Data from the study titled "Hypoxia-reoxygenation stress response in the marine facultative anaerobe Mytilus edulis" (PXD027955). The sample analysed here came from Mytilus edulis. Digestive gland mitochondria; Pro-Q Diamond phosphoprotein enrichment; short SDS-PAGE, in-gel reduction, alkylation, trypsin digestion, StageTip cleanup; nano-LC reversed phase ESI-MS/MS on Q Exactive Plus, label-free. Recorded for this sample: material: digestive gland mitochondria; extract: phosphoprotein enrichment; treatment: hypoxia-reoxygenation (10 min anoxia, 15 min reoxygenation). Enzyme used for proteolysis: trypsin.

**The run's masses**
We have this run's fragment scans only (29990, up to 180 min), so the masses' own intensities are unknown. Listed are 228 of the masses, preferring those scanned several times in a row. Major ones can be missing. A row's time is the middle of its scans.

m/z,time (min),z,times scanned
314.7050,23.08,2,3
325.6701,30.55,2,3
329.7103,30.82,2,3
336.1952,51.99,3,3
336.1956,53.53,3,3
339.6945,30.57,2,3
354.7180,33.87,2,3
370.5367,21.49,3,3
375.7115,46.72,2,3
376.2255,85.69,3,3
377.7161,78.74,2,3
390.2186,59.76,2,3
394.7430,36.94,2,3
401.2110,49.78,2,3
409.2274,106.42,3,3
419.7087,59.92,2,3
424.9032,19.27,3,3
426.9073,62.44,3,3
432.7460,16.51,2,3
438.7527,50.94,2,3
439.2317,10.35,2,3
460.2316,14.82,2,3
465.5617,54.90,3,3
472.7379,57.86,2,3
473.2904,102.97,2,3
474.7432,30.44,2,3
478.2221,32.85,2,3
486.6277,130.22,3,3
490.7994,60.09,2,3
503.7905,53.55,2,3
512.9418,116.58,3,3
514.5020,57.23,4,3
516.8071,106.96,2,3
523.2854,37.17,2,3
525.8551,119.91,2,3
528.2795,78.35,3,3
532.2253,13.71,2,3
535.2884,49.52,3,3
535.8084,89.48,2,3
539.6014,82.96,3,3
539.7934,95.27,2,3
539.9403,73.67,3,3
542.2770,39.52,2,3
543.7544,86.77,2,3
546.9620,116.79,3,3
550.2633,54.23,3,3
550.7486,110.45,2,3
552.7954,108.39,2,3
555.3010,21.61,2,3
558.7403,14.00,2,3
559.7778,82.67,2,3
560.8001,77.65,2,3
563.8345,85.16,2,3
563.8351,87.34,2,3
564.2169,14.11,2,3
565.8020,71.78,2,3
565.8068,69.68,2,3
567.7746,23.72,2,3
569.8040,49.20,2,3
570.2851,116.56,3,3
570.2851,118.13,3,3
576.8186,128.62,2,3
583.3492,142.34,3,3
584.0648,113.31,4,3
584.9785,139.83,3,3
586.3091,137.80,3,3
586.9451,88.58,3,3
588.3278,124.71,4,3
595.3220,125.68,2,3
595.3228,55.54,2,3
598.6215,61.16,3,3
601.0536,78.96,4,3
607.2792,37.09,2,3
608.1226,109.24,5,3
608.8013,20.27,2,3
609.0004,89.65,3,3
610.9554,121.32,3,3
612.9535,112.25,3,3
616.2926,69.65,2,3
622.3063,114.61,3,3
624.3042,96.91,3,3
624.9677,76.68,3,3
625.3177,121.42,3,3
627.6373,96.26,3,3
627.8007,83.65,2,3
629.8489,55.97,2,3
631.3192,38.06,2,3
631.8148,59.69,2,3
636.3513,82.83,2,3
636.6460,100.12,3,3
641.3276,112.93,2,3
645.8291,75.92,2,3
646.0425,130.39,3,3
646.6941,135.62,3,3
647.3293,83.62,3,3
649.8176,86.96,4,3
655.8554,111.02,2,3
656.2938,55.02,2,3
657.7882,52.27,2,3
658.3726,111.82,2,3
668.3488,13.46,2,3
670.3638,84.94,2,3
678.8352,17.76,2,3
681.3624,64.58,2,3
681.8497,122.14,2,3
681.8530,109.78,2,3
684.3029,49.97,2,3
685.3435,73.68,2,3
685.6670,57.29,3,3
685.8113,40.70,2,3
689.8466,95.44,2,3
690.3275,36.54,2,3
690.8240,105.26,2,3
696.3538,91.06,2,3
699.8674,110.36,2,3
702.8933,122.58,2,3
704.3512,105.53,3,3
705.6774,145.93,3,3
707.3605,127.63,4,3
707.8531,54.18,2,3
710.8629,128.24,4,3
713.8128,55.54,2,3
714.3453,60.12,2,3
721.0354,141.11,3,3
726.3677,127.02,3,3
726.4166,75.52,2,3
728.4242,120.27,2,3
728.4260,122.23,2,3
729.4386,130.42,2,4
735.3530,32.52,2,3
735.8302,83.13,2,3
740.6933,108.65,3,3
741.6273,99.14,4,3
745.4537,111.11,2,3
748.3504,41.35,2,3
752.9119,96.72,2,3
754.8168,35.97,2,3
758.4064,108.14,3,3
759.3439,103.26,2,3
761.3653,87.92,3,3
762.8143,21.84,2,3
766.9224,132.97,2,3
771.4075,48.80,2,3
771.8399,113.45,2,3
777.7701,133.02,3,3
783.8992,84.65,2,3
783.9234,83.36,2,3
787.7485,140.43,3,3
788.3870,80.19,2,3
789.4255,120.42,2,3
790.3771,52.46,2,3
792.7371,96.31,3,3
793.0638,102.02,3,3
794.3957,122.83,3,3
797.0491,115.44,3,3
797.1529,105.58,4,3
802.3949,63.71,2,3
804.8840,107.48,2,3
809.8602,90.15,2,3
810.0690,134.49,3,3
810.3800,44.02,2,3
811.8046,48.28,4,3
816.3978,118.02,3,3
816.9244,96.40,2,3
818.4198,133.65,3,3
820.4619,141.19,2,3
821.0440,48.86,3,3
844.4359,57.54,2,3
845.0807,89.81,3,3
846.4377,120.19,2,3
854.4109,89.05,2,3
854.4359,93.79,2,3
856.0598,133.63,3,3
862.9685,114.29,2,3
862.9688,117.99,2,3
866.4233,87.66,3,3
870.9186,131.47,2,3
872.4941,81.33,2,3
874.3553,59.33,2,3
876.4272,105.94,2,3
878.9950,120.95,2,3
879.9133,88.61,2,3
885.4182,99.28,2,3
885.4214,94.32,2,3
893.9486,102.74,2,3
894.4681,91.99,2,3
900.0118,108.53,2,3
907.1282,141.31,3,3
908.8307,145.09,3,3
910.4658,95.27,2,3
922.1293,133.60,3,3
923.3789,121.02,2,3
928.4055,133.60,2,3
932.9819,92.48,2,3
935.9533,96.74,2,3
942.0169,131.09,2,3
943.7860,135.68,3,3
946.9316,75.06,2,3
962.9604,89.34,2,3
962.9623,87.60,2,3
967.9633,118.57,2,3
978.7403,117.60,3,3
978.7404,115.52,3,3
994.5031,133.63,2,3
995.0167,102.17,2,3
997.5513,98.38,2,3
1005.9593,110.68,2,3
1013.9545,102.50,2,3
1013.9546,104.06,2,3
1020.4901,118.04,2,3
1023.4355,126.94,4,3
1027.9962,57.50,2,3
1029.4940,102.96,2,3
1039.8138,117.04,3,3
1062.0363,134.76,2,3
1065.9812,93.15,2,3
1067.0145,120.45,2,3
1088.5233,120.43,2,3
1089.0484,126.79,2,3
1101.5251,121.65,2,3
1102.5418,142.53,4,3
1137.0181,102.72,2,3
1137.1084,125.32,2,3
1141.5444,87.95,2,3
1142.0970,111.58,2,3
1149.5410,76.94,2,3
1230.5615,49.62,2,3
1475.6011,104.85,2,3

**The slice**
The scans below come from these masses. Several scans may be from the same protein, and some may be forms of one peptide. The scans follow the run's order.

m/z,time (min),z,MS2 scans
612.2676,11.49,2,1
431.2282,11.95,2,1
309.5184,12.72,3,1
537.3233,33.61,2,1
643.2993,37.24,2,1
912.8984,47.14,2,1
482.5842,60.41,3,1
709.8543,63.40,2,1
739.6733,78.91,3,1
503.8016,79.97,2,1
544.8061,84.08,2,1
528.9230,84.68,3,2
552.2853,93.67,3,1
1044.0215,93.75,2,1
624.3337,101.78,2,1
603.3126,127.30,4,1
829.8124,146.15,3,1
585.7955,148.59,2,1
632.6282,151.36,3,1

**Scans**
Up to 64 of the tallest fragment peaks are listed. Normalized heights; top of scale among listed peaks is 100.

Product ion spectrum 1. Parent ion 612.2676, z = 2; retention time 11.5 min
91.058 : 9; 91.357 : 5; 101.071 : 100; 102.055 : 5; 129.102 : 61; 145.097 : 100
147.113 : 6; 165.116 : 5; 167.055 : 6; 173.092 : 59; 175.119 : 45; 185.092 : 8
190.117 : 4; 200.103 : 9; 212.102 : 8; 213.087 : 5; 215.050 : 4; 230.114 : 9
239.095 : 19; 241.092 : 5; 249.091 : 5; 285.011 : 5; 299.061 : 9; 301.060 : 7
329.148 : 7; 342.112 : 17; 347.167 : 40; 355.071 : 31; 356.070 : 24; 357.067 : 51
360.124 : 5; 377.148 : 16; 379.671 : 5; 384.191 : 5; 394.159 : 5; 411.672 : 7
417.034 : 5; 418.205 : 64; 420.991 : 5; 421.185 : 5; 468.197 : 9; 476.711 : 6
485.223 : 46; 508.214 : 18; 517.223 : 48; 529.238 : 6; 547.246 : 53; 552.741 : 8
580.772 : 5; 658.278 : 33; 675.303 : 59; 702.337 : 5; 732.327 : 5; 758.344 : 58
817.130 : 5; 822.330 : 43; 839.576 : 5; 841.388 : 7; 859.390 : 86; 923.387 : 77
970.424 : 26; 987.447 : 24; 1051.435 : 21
Labelled peaks:
  175.119 y1+ +R
  347.167 y3+ +GD
  418.205 y4+ +A
  547.246 y5+ +E
  675.303 y6+ +Q
  822.330 y7+ +M(+15.99)
  411.672 y7++
  923.387 y8+ +T
  1051.435 y9+ +Q
  173.092 b2+ +TA
  529.238 y5-H2O+
  658.278 y6-NH3+
  329.148 y6-H2O++
  758.344 y7-CH4SO+
  859.390 y8-CH4SO+
  987.447 y9-CH4SO+
  517.223 y9-H2O++
  552.741 y10-H2O++
  384.191 b4-H2O+
  145.097 a2+
  200.103 internal AQ
  212.102 internal QT-H2O
  230.114 internal QT
  249.091 internal TM(+15.99)
  377.148 internal QTM(+15.99)
  101.071 imm Q
  102.055 imm E
Potential peptides:
  TAQTM(+15.99)QEAGDR, 0.99

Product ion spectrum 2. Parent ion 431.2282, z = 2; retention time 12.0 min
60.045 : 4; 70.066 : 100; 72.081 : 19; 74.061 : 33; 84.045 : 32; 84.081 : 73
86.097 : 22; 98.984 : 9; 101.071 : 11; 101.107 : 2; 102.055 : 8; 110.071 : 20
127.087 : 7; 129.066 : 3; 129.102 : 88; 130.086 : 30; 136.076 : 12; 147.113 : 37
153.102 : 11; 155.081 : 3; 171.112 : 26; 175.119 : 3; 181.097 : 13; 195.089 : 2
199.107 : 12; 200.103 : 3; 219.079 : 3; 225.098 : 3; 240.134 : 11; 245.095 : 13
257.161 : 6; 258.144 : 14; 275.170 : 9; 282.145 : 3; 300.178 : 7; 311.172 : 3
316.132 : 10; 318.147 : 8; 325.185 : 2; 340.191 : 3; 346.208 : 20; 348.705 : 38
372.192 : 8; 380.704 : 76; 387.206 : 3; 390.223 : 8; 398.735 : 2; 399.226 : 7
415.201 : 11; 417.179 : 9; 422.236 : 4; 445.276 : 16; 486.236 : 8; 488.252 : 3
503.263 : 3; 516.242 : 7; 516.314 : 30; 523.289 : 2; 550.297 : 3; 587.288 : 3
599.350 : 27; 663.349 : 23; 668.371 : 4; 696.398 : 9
Labelled peaks:
  147.113 y1+ +K
  275.170 y2+ +Q
  346.208 y3+ +A
  445.276 y4+ +V
  516.314 y5+ +A
  663.349 y6+ +M(+15.99)
  380.704 y7++ +P
  199.107 b2+ +TP
  417.179 b4+ +M(+15.99)A
  587.288 b6+ +VA
  129.102 y1-H2O+
  130.086 y1-NH3+
  257.161 y2-H2O+
  258.144 y2-NH3+
  599.350 y6-CH4SO+
  696.398 y7-CH4SO+
  348.705 y7-CH4SO++
  372.192 y7-NH3++
  181.097 b2-H2O+
  282.145 b3-CH4SO+
  523.289 b6-CH4SO+
  74.061 a1+
  171.112 a2+
  318.147 a3+
  399.226 parent-CH4SO++
  200.103 internal AQ
  219.079 internal M(+15.99)A
  245.095 internal PM(+15.99)
  316.132 internal PM(+15.99)A
  415.201 internal PM(+15.99)AV
  486.236 internal PM(+15.99)AVA
  70.066 imm P
  72.081 imm V
  84.045 imm Q-NH3
  84.081 imm K-NH3
  101.071 imm Q
  101.107 imm K
Potential peptides:
  TPM(+15.99)AVAQK, 0.99

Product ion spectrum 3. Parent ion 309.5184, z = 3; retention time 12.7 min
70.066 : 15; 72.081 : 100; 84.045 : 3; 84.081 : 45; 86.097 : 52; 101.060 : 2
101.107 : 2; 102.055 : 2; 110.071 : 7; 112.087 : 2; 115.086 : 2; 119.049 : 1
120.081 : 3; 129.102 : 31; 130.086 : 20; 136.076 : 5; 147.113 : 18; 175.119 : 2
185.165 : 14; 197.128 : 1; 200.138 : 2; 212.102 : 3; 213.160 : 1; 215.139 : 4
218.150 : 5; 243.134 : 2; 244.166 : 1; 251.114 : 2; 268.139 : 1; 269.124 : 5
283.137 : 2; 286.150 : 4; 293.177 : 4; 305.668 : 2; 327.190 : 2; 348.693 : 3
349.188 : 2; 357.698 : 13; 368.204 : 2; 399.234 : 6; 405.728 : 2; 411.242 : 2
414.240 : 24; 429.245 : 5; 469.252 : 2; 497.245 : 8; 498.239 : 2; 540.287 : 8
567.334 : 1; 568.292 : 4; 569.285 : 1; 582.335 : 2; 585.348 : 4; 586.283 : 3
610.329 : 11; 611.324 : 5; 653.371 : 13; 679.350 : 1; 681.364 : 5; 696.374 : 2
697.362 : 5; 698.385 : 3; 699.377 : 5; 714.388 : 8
Labelled peaks:
  147.113 y1+ +K
  218.150 y2+ +A
  429.245 y4+ +PN
  585.348 y5+ +R
  293.177 y5++
  714.388 y6+ +E
  357.698 y6++
  414.240 y7++ +L
  213.160 b2+ +VL
  129.102 y1-H2O+
  130.086 y1-NH3+
  200.138 y2-H2O+
  696.374 y6-H2O+
  697.362 y6-NH3+
  348.693 y6-H2O++
  349.188 y6-NH3++
  405.728 y7-NH3++
  185.165 a2+
  212.102 internal PN
  215.139 internal LE-CO
  243.134 internal LE
  268.139 internal ER-H2O
  283.137 internal PNA
  286.150 internal ER
  368.204 internal RPN
  399.234 internal LER
  497.245 internal ERPN
  70.066 imm P
  72.081 imm V
  84.045 imm E-H2O
  84.081 imm K-NH3
  86.097 imm L/I
  101.107 imm K
  102.055 imm E
  112.087 imm R-NH3
Potential peptides:
  VLERPNAK, 0.99

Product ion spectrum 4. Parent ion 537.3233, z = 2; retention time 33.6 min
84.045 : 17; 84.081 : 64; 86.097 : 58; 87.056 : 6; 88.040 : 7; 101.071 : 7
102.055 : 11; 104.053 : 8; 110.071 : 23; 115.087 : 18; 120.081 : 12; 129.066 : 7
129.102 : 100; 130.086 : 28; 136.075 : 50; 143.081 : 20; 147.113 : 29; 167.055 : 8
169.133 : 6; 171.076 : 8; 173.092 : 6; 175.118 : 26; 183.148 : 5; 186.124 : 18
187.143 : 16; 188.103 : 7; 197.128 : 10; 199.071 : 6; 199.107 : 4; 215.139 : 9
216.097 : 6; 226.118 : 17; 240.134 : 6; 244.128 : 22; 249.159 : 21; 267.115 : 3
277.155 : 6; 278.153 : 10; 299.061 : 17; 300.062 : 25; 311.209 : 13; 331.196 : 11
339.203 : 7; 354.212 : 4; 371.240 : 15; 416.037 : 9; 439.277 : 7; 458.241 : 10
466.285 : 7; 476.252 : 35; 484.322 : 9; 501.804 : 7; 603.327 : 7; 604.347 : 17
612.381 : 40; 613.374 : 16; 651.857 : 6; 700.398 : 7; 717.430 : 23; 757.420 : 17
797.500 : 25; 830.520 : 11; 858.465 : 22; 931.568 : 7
Labelled peaks:
  147.113 y1+ +K
  278.153 y2+ +M
  476.252 y4+ +PT
  604.347 y5+ +K
  717.430 y6+ +L
  830.520 y7+ +L
  931.568 y8+ +T
  466.285 y8++
  501.804 y9++ +A
  143.081 b2+ +AA
  244.128 b3+ +T
  129.102 y1-H2O+
  130.086 y1-NH3+
  458.241 y4-H2O+
  226.118 b3-H2O+
  339.203 b4-H2O+
  115.087 a2+
  84.081 imm K-NH3
  86.097 imm L/I
  104.053 imm M
Potential peptides:
  AATLLKPTMK, 0.99

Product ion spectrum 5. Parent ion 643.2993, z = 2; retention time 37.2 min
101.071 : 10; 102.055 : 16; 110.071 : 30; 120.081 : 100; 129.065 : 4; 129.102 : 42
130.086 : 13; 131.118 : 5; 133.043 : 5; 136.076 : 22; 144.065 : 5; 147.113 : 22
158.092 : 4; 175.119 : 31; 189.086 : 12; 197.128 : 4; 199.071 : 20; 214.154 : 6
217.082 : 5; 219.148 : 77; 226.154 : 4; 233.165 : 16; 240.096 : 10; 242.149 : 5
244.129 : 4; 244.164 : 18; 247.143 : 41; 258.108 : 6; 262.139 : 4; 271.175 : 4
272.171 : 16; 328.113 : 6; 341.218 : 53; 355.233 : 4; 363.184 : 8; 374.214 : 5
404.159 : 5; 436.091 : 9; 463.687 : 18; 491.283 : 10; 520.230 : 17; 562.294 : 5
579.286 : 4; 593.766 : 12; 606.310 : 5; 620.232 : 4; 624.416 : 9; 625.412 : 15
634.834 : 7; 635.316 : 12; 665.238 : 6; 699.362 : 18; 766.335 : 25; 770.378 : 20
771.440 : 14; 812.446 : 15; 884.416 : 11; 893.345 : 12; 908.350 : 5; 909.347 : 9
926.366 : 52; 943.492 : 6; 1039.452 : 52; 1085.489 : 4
Labelled peaks:
  147.113 y1+ +K
  262.139 y2+ +D
  363.184 y3+ +T
  491.283 y4+ +K
  606.310 y5+ +D
  766.335 y6+ +C(+57.02)
  926.366 y7+ +C(+57.02)
  463.687 y7++
  1039.452 y8+ +L
  520.230 y8++
  593.766 y9++ +F
  247.143 b2+ +VF
  129.102 y1-H2O+
  130.086 y1-NH3+
  244.129 y2-H2O+
  908.350 y7-H2O+
  909.347 y7-NH3+
  219.148 a2+
  189.086 internal TD-CO
  199.071 internal TD-H2O
  217.082 internal TD
  404.159 internal C(+57.02)DK
  436.091 internal C(+57.02)C(+57.02)D
  120.081 imm F
  133.043 imm C(cam)
Potential peptides:
  VFLC(+57.02)C(+57.02)DKTDK, 0.99

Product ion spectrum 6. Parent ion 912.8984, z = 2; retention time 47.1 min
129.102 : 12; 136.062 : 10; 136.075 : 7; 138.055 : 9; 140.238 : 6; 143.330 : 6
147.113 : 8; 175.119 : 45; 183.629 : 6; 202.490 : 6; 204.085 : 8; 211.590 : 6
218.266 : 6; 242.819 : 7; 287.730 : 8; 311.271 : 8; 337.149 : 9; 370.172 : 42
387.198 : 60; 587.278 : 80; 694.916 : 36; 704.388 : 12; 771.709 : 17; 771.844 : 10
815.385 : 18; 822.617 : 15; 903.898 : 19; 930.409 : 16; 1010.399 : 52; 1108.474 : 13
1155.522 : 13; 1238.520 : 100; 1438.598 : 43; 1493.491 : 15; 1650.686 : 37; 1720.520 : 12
Labelled peaks:
  175.119 y1+ +R
  387.198 y3+ +PD
  587.278 y5+ +AE
  815.385 y7+ +LD
  930.409 y8+ +D
  1010.399 b8+
  1238.520 b10+ +LD
  1438.598 b12+ +AE
  1650.686 b14+ +PD
  370.172 y3-NH3+
  903.898 parent-H2O++
  136.075 imm Y
Potential peptides:
  YSTEEREDLDAEPDR, 0.90

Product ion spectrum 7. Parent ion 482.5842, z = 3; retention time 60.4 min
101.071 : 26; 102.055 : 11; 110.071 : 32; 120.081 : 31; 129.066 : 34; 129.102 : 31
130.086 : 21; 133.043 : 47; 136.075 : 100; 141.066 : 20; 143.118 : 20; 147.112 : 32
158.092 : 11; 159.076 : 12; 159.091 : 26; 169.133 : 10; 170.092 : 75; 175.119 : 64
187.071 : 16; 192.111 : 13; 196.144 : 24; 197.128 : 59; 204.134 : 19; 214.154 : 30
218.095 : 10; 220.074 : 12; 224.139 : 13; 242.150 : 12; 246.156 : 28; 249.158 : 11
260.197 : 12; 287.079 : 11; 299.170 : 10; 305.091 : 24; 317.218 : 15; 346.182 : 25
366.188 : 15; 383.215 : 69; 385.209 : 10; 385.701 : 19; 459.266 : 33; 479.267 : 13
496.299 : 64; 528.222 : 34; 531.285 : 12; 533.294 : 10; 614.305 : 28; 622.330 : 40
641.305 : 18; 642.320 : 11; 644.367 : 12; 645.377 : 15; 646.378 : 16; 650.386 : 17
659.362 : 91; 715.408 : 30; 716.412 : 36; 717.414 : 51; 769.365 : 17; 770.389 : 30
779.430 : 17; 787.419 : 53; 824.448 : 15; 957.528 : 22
Labelled peaks:
  175.119 y1+ +R
  246.156 y2+ +A
  383.215 y3+ +H
  192.111 y3++
  496.299 y4+ +L
  659.362 y5+ +Y
  787.419 y6+ +Q
  957.528 y8+ +GL
  479.267 y8++
  242.150 b2+ +QI
  158.092 y1-NH3+
  366.188 y3-NH3+
  770.389 y6-NH3+
  385.701 y6-NH3++
  224.139 b2-H2O+
  528.222 b5-H2O+
  641.305 b6-H2O+
  769.365 b7-H2O+
  101.071 a1+
  214.154 a2+
  287.079 internal C(+57.02)SG-H2O
  299.170 internal GLQ
  305.091 internal C(+57.02)SG
  110.071 imm H
  133.043 imm C(cam)
  136.075 imm Y
Potential peptides:
  QIC(+57.02)SGLQYLHAR, 0.99

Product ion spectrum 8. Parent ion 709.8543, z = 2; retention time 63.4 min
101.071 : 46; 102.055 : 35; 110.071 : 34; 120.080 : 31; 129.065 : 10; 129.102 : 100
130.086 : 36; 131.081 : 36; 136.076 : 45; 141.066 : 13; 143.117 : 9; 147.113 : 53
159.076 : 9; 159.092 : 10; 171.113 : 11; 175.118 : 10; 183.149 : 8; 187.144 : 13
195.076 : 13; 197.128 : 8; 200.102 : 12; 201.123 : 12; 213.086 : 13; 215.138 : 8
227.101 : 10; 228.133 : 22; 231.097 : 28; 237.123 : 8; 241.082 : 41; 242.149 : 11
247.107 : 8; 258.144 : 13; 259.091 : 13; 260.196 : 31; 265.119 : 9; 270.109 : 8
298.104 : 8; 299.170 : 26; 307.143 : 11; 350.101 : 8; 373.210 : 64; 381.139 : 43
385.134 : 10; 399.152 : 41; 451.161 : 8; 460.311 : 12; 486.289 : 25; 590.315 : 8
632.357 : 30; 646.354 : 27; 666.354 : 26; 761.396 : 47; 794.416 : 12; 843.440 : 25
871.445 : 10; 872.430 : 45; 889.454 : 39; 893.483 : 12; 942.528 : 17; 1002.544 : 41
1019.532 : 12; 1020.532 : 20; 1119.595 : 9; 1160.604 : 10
Labelled peaks:
  147.113 y1+ +K
  260.196 y2+ +L
  460.311 y4+ +TV
  632.357 y6+ +GD
  761.396 y7+ +E
  889.454 y8+ +Q
  1002.544 y9+ +L
  1160.604 y11+ +GT
  259.091 b2+ +EE
  129.102 y1-H2O+
  130.086 y1-NH3+
  871.445 y8-H2O+
  872.430 y8-NH3+
  241.082 b2-H2O+
  298.104 b3-H2O+
  399.152 b4-H2O+
  102.055 a1+
  231.097 a2+
  101.071 imm Q
Potential peptides:
  EEGTLQEGDTVLK, 0.99

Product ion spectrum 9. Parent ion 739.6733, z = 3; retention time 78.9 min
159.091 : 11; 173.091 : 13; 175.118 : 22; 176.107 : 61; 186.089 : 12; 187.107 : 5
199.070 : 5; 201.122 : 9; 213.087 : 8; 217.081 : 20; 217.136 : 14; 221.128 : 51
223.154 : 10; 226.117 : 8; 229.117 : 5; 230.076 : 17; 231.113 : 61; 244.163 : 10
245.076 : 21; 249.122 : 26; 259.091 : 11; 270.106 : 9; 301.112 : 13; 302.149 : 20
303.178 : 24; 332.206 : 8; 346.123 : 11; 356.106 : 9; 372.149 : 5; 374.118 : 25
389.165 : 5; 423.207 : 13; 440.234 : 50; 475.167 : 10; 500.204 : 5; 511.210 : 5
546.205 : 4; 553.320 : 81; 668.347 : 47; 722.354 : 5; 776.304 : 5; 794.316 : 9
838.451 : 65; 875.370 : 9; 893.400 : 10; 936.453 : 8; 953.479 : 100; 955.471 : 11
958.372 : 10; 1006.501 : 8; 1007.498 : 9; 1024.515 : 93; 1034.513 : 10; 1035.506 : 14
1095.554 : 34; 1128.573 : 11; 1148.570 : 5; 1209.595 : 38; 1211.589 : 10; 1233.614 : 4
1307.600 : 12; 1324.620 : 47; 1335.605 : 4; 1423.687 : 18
Labelled peaks:
  175.118 y1+ +R
  303.178 y2+ +Q
  440.234 y3+ +H
  553.320 y4+ +I
  668.347 y5+ +D
  838.451 y7+ +VA
  953.479 y8+ +D
  1024.515 y9+ +A
  1095.554 y10+ +A
  1209.595 y11+ +N
  1324.620 y12+ +D
  1423.687 y13+ +V
  249.122 b2+ +FT
  794.316 b7+
  423.207 y3-NH3+
  722.354 y6-NH3+
  936.453 y8-NH3+
  1006.501 y9-H2O+
  1007.498 y9-NH3+
  1307.600 y12-NH3+
  231.113 b2-H2O+
  302.149 b3-H2O+
  776.304 b7-H2O+
  875.370 b8-H2O+
  221.128 a2+
  173.091 internal TA
  199.070 internal TD-H2O
  201.122 internal EV-CO
  217.081 internal TD
  229.117 internal EV
  230.076 internal DN
  245.076 internal DE
  259.091 internal EE
  301.112 internal DNA
  346.123 internal TDE
  356.106 internal DEE-H2O
  372.149 internal DNAA
  374.118 internal DEE
  389.165 internal TATD
  475.167 internal TDEE
Potential peptides:
  FTATDEEVDNAADVADIHQR, 0.99

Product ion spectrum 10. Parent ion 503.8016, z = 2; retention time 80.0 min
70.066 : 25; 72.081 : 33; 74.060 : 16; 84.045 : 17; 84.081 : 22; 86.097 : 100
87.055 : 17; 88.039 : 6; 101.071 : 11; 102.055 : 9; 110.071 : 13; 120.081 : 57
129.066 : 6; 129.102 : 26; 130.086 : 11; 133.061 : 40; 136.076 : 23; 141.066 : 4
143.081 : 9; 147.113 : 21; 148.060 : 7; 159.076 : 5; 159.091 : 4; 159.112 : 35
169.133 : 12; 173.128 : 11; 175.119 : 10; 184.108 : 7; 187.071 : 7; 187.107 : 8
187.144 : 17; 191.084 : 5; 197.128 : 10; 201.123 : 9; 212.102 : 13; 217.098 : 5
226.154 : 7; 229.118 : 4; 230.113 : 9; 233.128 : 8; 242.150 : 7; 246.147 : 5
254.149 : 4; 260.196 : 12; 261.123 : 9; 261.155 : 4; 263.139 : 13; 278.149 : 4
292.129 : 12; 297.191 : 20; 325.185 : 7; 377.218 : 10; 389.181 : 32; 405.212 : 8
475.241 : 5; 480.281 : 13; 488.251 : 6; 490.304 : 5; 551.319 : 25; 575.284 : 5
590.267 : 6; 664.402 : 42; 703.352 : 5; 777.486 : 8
Labelled peaks:
  147.113 y1+ +K
  260.196 y2+ +L
  480.281 y4+ +GY
  551.319 y5+ +A
  664.402 y6+ +L
  777.486 y7+ +I
  129.066 b2+ +AG
  230.113 b3+ +T
  129.102 y1-H2O+
  130.086 y1-NH3+
  212.102 b3-H2O+
  325.185 b4-H2O+
  101.071 a2+
  242.150 internal LAG
  292.129 internal AGY
  405.212 internal LAGY
  74.060 imm T
  84.081 imm K-NH3
  86.097 imm L/I
  136.076 imm Y
Potential peptides:
  AGTILAGYLK, 0.99

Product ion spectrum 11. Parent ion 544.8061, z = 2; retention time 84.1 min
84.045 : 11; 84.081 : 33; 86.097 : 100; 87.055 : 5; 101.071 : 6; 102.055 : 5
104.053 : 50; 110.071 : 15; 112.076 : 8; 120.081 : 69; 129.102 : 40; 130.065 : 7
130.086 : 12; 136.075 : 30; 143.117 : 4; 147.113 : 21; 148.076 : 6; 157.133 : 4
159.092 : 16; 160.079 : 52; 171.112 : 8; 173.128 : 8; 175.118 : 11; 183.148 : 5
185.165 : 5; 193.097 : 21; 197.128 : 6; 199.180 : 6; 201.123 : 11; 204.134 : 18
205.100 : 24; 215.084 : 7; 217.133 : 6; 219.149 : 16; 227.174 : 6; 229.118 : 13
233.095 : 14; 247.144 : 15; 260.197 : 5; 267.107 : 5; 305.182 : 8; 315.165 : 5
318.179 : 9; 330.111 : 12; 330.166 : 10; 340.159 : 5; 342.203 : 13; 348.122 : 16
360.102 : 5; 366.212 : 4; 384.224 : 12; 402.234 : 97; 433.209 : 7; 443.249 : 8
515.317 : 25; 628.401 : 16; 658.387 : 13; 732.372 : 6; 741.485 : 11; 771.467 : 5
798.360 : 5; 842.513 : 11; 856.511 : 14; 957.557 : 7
Labelled peaks:
  147.113 y1+ +K
  204.134 y2+ +G
  305.182 y3+ +T
  402.234 y4+ +P
  515.317 y5+ +L
  628.401 y6+ +L
  741.485 y7+ +L
  856.511 y8+ +D
  957.557 y9+ +T
  233.095 b2+ +MT
  348.122 b3+ +D
  129.102 y1-H2O+
  130.086 y1-NH3+
  384.224 y4-H2O+
  215.084 b2-H2O+
  330.111 b3-H2O+
  205.100 a2+
  199.180 internal LL-CO
  201.123 internal DL-CO
  227.174 internal LL
  229.118 internal DL
  330.166 internal TDL
  342.203 internal DLL
  443.249 internal TDLL
  84.081 imm K-NH3
  86.097 imm L/I
  104.053 imm M
Potential peptides:
  MTDLLLPTGK, 0.99

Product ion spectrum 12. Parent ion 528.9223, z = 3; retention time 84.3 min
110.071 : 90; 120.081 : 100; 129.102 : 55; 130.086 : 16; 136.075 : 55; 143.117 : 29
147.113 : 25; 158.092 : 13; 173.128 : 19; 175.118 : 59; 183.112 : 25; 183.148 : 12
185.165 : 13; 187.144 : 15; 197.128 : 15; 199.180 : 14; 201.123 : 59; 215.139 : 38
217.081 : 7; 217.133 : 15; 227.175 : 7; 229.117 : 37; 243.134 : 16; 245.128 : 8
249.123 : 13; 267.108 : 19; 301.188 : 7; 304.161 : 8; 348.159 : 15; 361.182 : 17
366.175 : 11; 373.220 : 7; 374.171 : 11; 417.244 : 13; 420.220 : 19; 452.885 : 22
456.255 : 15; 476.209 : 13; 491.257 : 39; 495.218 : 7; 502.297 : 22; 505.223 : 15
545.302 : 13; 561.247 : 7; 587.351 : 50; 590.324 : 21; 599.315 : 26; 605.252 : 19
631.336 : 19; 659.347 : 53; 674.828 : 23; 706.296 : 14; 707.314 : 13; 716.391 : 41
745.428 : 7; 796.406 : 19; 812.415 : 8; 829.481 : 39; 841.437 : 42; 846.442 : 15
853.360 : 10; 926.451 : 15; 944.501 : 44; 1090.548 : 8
Labelled peaks:
  175.118 y1+ +R
  304.161 y2+ +E
  417.244 y3+ +L
  545.302 y4+ +Q
  659.347 y5+ +N
  796.406 y6+ +H
  1090.548 y8+ +FF
  452.885 y10+++ +HE
  229.117 b2+ +DL
  366.175 b3+ +H
  495.218 b4+ +E
  158.092 y1-NH3+
  926.451 y7-NH3+
  201.123 a2+
  561.247 internal HEFF
  110.071 imm H
  120.081 imm F
Potential peptides:
  DLHEFFHNQLER, 0.99
Likely also present: ITPSYVAFTEDGER (3+, m/z 528.92): b2+ 215.139, y3+ 361.182, y4+ 476.209, y5+ 605.252, y6+ 706.296

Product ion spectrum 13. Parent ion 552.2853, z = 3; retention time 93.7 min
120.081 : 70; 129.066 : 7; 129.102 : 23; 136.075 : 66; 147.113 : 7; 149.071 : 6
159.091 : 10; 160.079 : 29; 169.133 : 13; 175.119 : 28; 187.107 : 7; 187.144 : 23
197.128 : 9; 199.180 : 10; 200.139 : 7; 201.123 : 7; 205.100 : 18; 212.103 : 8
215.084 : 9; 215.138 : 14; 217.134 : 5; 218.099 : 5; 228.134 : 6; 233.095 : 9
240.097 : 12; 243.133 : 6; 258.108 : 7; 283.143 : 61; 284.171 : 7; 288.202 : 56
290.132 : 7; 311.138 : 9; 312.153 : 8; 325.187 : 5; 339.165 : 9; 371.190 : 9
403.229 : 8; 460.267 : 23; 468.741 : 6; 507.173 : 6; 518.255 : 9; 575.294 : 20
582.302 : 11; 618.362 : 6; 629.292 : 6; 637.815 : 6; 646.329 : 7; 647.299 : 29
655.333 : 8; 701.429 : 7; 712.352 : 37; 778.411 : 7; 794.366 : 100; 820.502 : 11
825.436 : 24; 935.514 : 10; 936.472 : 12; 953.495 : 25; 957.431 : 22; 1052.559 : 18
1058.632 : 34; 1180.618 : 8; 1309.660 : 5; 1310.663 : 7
Labelled peaks:
  175.119 y1+ +R
  460.267 y3+ +WV
  575.294 y4+ +D
  712.352 y5+ +H
  825.436 y6+ +L
  953.495 y7+ +Q
  1052.559 y8+ +V
  1180.618 y9+ +Q
  1309.660 y10+ +E
  655.333 y10++
  233.095 b2+ +MT
  936.472 y7-NH3+
  468.741 y7-NH3++
  582.302 y9-NH3++
  646.329 y10-H2O++
  215.084 b2-H2O+
  205.100 a2+
  371.190 internal IEQ
  159.091 imm W
  1310.663 y10+ 13C
Potential peptides:
  MTIEQVQLHDWVR, 0.99

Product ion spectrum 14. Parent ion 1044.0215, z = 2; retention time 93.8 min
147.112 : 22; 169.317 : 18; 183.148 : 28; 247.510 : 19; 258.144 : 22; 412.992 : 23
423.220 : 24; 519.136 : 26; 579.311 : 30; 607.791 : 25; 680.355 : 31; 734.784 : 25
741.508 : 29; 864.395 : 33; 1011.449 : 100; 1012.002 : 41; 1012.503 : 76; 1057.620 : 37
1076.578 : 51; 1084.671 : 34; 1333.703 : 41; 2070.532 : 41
Labelled peaks:
  147.112 y1+ +K
  423.220 y3+ +FE
  579.311 y5+ +GV
  680.355 y6+ +T
  1076.578 y9+ +PWL
  1333.703 y11+ +KE
  1011.449 b8+
  258.144 y2-H2O+
  864.395 b7-H2O+
Potential peptides:
  EFDQPHKEPWLTGVFEK, 0.90

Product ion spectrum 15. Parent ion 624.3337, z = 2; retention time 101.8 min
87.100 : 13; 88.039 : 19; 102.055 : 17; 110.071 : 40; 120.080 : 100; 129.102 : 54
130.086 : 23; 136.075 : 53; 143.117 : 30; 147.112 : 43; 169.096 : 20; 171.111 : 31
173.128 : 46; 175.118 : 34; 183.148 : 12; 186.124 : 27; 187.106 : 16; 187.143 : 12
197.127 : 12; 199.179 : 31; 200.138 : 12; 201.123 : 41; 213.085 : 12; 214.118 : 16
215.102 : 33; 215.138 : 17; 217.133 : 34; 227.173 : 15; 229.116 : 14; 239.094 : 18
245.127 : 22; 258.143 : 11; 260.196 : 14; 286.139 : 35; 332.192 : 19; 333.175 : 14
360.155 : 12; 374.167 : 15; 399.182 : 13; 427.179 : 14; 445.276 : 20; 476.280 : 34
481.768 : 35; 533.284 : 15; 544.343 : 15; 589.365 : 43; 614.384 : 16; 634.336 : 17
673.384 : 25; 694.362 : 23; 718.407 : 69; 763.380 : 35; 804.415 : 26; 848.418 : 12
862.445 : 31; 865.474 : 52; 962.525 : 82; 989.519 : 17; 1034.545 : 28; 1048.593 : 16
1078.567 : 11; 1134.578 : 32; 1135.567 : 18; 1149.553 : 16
Labelled peaks:
  175.118 y1+ +R
  476.280 y4+ +STL
  589.365 y5+ +I
  718.407 y6+ +E
  865.474 y7+ +F
  962.525 y8+ +P
  481.768 y8++
  1134.578 y10+ +GD
  171.111 b2+ +IG
  286.139 b3+ +D
  143.117 a2+
  258.143 a3+
  360.155 internal DPF
  374.167 internal PFE
  88.039 imm D
  102.055 imm E
  120.080 imm F
Potential peptides:
  IGDPFEISTLR, 0.99
Likely also present: ESDLMEVLNAK (2+, m/z 624.81): y1+ 147.112, y3+ 332.192, y4+ 445.276, y5+ 544.343, y6+ 673.384

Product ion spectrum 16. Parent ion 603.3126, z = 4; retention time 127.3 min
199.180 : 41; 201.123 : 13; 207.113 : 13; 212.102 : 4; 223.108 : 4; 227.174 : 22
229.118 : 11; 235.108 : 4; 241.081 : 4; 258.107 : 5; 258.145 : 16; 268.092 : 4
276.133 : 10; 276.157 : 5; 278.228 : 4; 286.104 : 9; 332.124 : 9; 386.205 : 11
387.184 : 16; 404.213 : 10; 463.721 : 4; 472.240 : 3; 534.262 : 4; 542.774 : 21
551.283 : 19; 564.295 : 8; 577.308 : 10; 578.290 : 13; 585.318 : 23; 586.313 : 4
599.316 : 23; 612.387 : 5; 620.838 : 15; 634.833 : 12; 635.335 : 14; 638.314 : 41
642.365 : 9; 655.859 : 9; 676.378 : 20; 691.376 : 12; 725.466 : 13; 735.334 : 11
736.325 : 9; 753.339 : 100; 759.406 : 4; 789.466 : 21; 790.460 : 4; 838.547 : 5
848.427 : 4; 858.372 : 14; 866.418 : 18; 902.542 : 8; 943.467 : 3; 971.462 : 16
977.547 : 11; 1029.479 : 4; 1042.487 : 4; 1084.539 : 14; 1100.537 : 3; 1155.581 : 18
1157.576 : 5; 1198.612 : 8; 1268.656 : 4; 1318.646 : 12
Labelled peaks:
  276.157 y2+ +EK
  404.213 y3+ +Q
  551.283 y4+ +F
  638.314 y5+ +S
  753.339 y6+ +D
  866.418 y7+ +I
  1029.479 y8+ +Y
  1100.537 y9+ +A
  227.174 b2+ +LL
  1084.539 b9+
  542.774 b9++
  599.316 b10++ +I
  655.859 b11++ +I
  691.376 b12++ +A
  258.145 y2-H2O+
  386.205 y3-H2O+
  387.184 y3-NH3+
  534.262 y4-NH3+
  735.334 y6-H2O+
  199.180 a2+
  201.123 internal LS
  207.113 internal AY-CO
  229.118 internal ID
  235.108 internal AY
  258.107 internal QE
  276.133 internal FQ
Potential peptides:
  LLSDFKHENIIAYIDSFQEK, 0.99

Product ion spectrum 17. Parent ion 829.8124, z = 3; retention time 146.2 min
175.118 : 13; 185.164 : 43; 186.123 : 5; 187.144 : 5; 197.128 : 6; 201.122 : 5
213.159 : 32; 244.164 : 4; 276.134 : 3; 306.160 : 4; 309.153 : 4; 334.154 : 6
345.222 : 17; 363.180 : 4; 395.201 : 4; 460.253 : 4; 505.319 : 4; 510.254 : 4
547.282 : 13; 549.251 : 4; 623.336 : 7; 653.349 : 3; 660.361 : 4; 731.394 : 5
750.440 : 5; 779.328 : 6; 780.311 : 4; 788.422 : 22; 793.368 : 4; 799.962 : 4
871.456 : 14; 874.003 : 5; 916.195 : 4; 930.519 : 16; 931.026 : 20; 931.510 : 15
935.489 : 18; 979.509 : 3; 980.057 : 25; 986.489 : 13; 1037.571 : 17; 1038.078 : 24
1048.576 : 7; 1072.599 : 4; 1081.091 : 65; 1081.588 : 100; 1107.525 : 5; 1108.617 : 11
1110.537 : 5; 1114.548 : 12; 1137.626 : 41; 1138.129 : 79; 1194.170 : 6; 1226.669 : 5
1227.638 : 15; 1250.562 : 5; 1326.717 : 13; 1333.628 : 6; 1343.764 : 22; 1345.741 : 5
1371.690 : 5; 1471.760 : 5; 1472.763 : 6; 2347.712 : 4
Labelled peaks:
  175.118 y1+ +R
  345.222 y3+ +VA
  460.253 y4+ +D
  547.282 y5+ +S
  660.361 y6+ +L
  731.394 y7+ +A
  788.422 y8+ +G
  935.489 y9+ +F
  1048.576 y10+ +I
  1343.764 y13+ +PVV
  750.440 y14++ +R
  799.962 y15++ +V
  930.519 y17++ +NF
  980.057 y18++ +V
  1037.571 y19++ +D
  1081.091 y20++ +S
  1137.626 y21++ +I
  1194.170 y22++ +L
  213.159 b2+ +VL
  871.456 b8-NH3+
  185.164 a2+
  197.128 internal PV
  201.122 internal IS
  276.134 internal FGA
  931.026 y17++ 13C
  1038.078 y19++ 13C
  1081.588 y20++ 13C
  1138.129 y21++ 13C
Potential peptides:
  VLISDVNFVRPVVIFGALSDVAR picked at isotope +1, 0.99

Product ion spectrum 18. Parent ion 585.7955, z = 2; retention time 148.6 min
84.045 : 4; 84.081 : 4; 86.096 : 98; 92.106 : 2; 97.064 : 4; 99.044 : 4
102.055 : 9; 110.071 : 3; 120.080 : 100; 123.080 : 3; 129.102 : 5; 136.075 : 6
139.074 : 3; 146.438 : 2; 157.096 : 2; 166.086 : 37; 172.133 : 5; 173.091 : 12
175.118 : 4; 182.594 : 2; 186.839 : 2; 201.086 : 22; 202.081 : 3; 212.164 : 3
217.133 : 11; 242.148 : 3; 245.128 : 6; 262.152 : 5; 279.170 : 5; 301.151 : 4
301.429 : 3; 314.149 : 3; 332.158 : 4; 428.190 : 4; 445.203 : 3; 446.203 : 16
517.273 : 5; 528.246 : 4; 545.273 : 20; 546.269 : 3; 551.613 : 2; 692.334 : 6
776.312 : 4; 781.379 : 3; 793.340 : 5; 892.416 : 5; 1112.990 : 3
Labelled peaks:
  166.086 y1+ +F
  279.170 y2+ +I
  201.086 b2+ +AE
  445.203 b4+ +FP
  793.340 b7+ +FSN
  892.416 b8+ +V
  776.312 b7-NH3+
  173.091 a2+
  202.081 internal SN
  217.133 internal FP-CO
  245.128 internal FP
  301.151 internal SNV
  314.149 internal PFS-H2O
  332.158 internal PFS
  446.203 internal PFSN
  545.273 internal PFSNV
  84.045 imm E-H2O
  86.096 imm L/I
  102.055 imm E
  120.080 imm F
Potential peptides:
  AEFPFSNVIF, 0.99

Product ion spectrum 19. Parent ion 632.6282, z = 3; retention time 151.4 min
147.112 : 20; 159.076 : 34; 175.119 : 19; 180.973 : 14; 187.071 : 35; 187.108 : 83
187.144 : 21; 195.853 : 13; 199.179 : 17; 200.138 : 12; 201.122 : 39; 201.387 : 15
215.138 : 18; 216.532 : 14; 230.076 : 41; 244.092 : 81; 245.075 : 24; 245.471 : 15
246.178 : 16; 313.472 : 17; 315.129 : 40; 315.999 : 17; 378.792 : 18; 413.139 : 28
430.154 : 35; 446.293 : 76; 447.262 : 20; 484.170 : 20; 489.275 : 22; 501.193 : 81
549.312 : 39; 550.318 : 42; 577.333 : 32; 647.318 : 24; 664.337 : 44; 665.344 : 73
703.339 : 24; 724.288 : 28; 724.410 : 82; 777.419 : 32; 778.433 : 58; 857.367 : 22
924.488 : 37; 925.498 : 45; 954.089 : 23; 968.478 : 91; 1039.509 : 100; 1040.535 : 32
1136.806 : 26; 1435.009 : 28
Labelled peaks:
  147.112 y1+ +K
  246.178 y2+ +V
  446.293 y4+ +SL
  577.333 y5+ +M
  724.410 y6+ +F
  968.478 y8+ +DE
  1039.509 y9+ +A
  187.071 b2+ +DA
  430.154 b4+ +DQ
  501.193 b5+ +A
  857.367 b8+ +DQI
  215.138 y4-NH3++
  484.170 b5-NH3+
  159.076 a2+
  315.129 internal ADQ
Potential peptides:
  DADQADQIADEFMSLVK, 0.99
Likely also present: DVEGQDVLLFIDNIFR (3+, m/z 631.66): y1+ 175.119, y4+ 549.312, y5+ 664.337, y6+ 777.419, y7+ 924.488

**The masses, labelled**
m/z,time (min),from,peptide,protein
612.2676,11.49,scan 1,TAQTM(+15.99)QEAGDR,CARP (A0A8S3V3S3)
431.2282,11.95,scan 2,TPM(+15.99)AVAQK,Peroxisomal bifunctional enzyme (A0A8S3QAR5)
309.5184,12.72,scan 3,VLERPNAK,non-specific serine/threonine protein kinase (A0A8S3R7B0)
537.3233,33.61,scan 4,AATLLKPTMK,Peroxisomal bifunctional enzyme (A0A8S3QAR5)
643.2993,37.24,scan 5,VFLC(+57.02)C(+57.02)DKTDK,non-specific serine/threonine protein kinase (A0A8S3R7B0)
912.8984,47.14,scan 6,YSTEEREDLDAEPDR,Sodium/glucose cotransporter 4 (A0A8S3QBX6)
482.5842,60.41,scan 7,QIC(+57.02)SGLQYLHAR,non-specific serine/threonine protein kinase (A0A8S3R7B0)
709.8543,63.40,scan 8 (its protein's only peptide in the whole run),EEGTLQEGDTVLK,TJP1 (A0A8S3QEL3) (rests on one peptide)
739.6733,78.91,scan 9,FTATDEEVDNAADVADIHQR,ATP-binding cassette sub-family B member 6 (A0A8S3V123)
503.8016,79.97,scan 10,AGTILAGYLK,Sodium/glucose cotransporter 4 (A0A8S3QBX6)
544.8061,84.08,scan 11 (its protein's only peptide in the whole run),MTDLLLPTGK,CLDN (A0A8S3TRM6) (rests on one peptide)
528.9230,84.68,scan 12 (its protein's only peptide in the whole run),DLHEFFHNQLER,Vacuolar protein sorting-associated protein 11 homolog (A0A8S3THX0) (rests on one peptide)
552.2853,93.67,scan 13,MTIEQVQLHDWVR,non-specific serine/threonine protein kinase (A0A8S3SA43)
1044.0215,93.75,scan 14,EFDQPHKEPWLTGVFEK,Peroxisomal bifunctional enzyme (A0A8S3QAR5)
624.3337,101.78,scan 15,IGDPFEISTLR,CARP (A0A8S3V3S3)
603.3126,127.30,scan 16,LLSDFKHENIIAYIDSFQEK,non-specific serine/threonine protein kinase (A0A8S3R7B0)
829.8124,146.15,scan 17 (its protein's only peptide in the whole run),VLISDVNFVRPVVIFGALSDVAR picked at isotope +1,TJP1 (A0A8S3QEL3) (rests on one peptide)
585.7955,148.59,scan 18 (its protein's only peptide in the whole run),AEFPFSNVIF,"LanC-like protein 3 homolog,LanC-like protein 3 (A0A8S3R564) (rests on one peptide)"
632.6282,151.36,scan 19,DADQADQIADEFMSLVK,Peroxisomal bifunctional enzyme (A0A8S3QAR5)

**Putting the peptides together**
- Scans 1 and 15: 2 peptides of CARP (MEDL_64383, A0A8S3V3S3). These scans cover residues 446-467 of its 557 residues.
- Scans 2, 4, 14 and 19: 4 peptides of Peroxisomal bifunctional enzyme (MEDL_8554, A0A8S3QAR5). These scans cover residues 64-80, 203-219 and 350-367 of its 717 residues.
- Scans 3, 5, 7 and 16: 4 peptides of non-specific serine/threonine protein kinase (MEDL_17241, A0A8S3R7B0). These scans cover residues 24-33, 61-80, 118-129 and 160-167 of its 465 residues.
- Scans 6 and 10: 2 peptides of Sodium/glucose cotransporter 4 (MEDL_7989, A0A8S3QBX6). These scans cover residues 104-113 and 384-398 of its 483 residues.
- Scans 8 and 17: 2 peptides of TJP1 (MEDL_8128, A0A8S3QEL3). These scans cover residues 235-247 and 656-678 of its 1526 residues.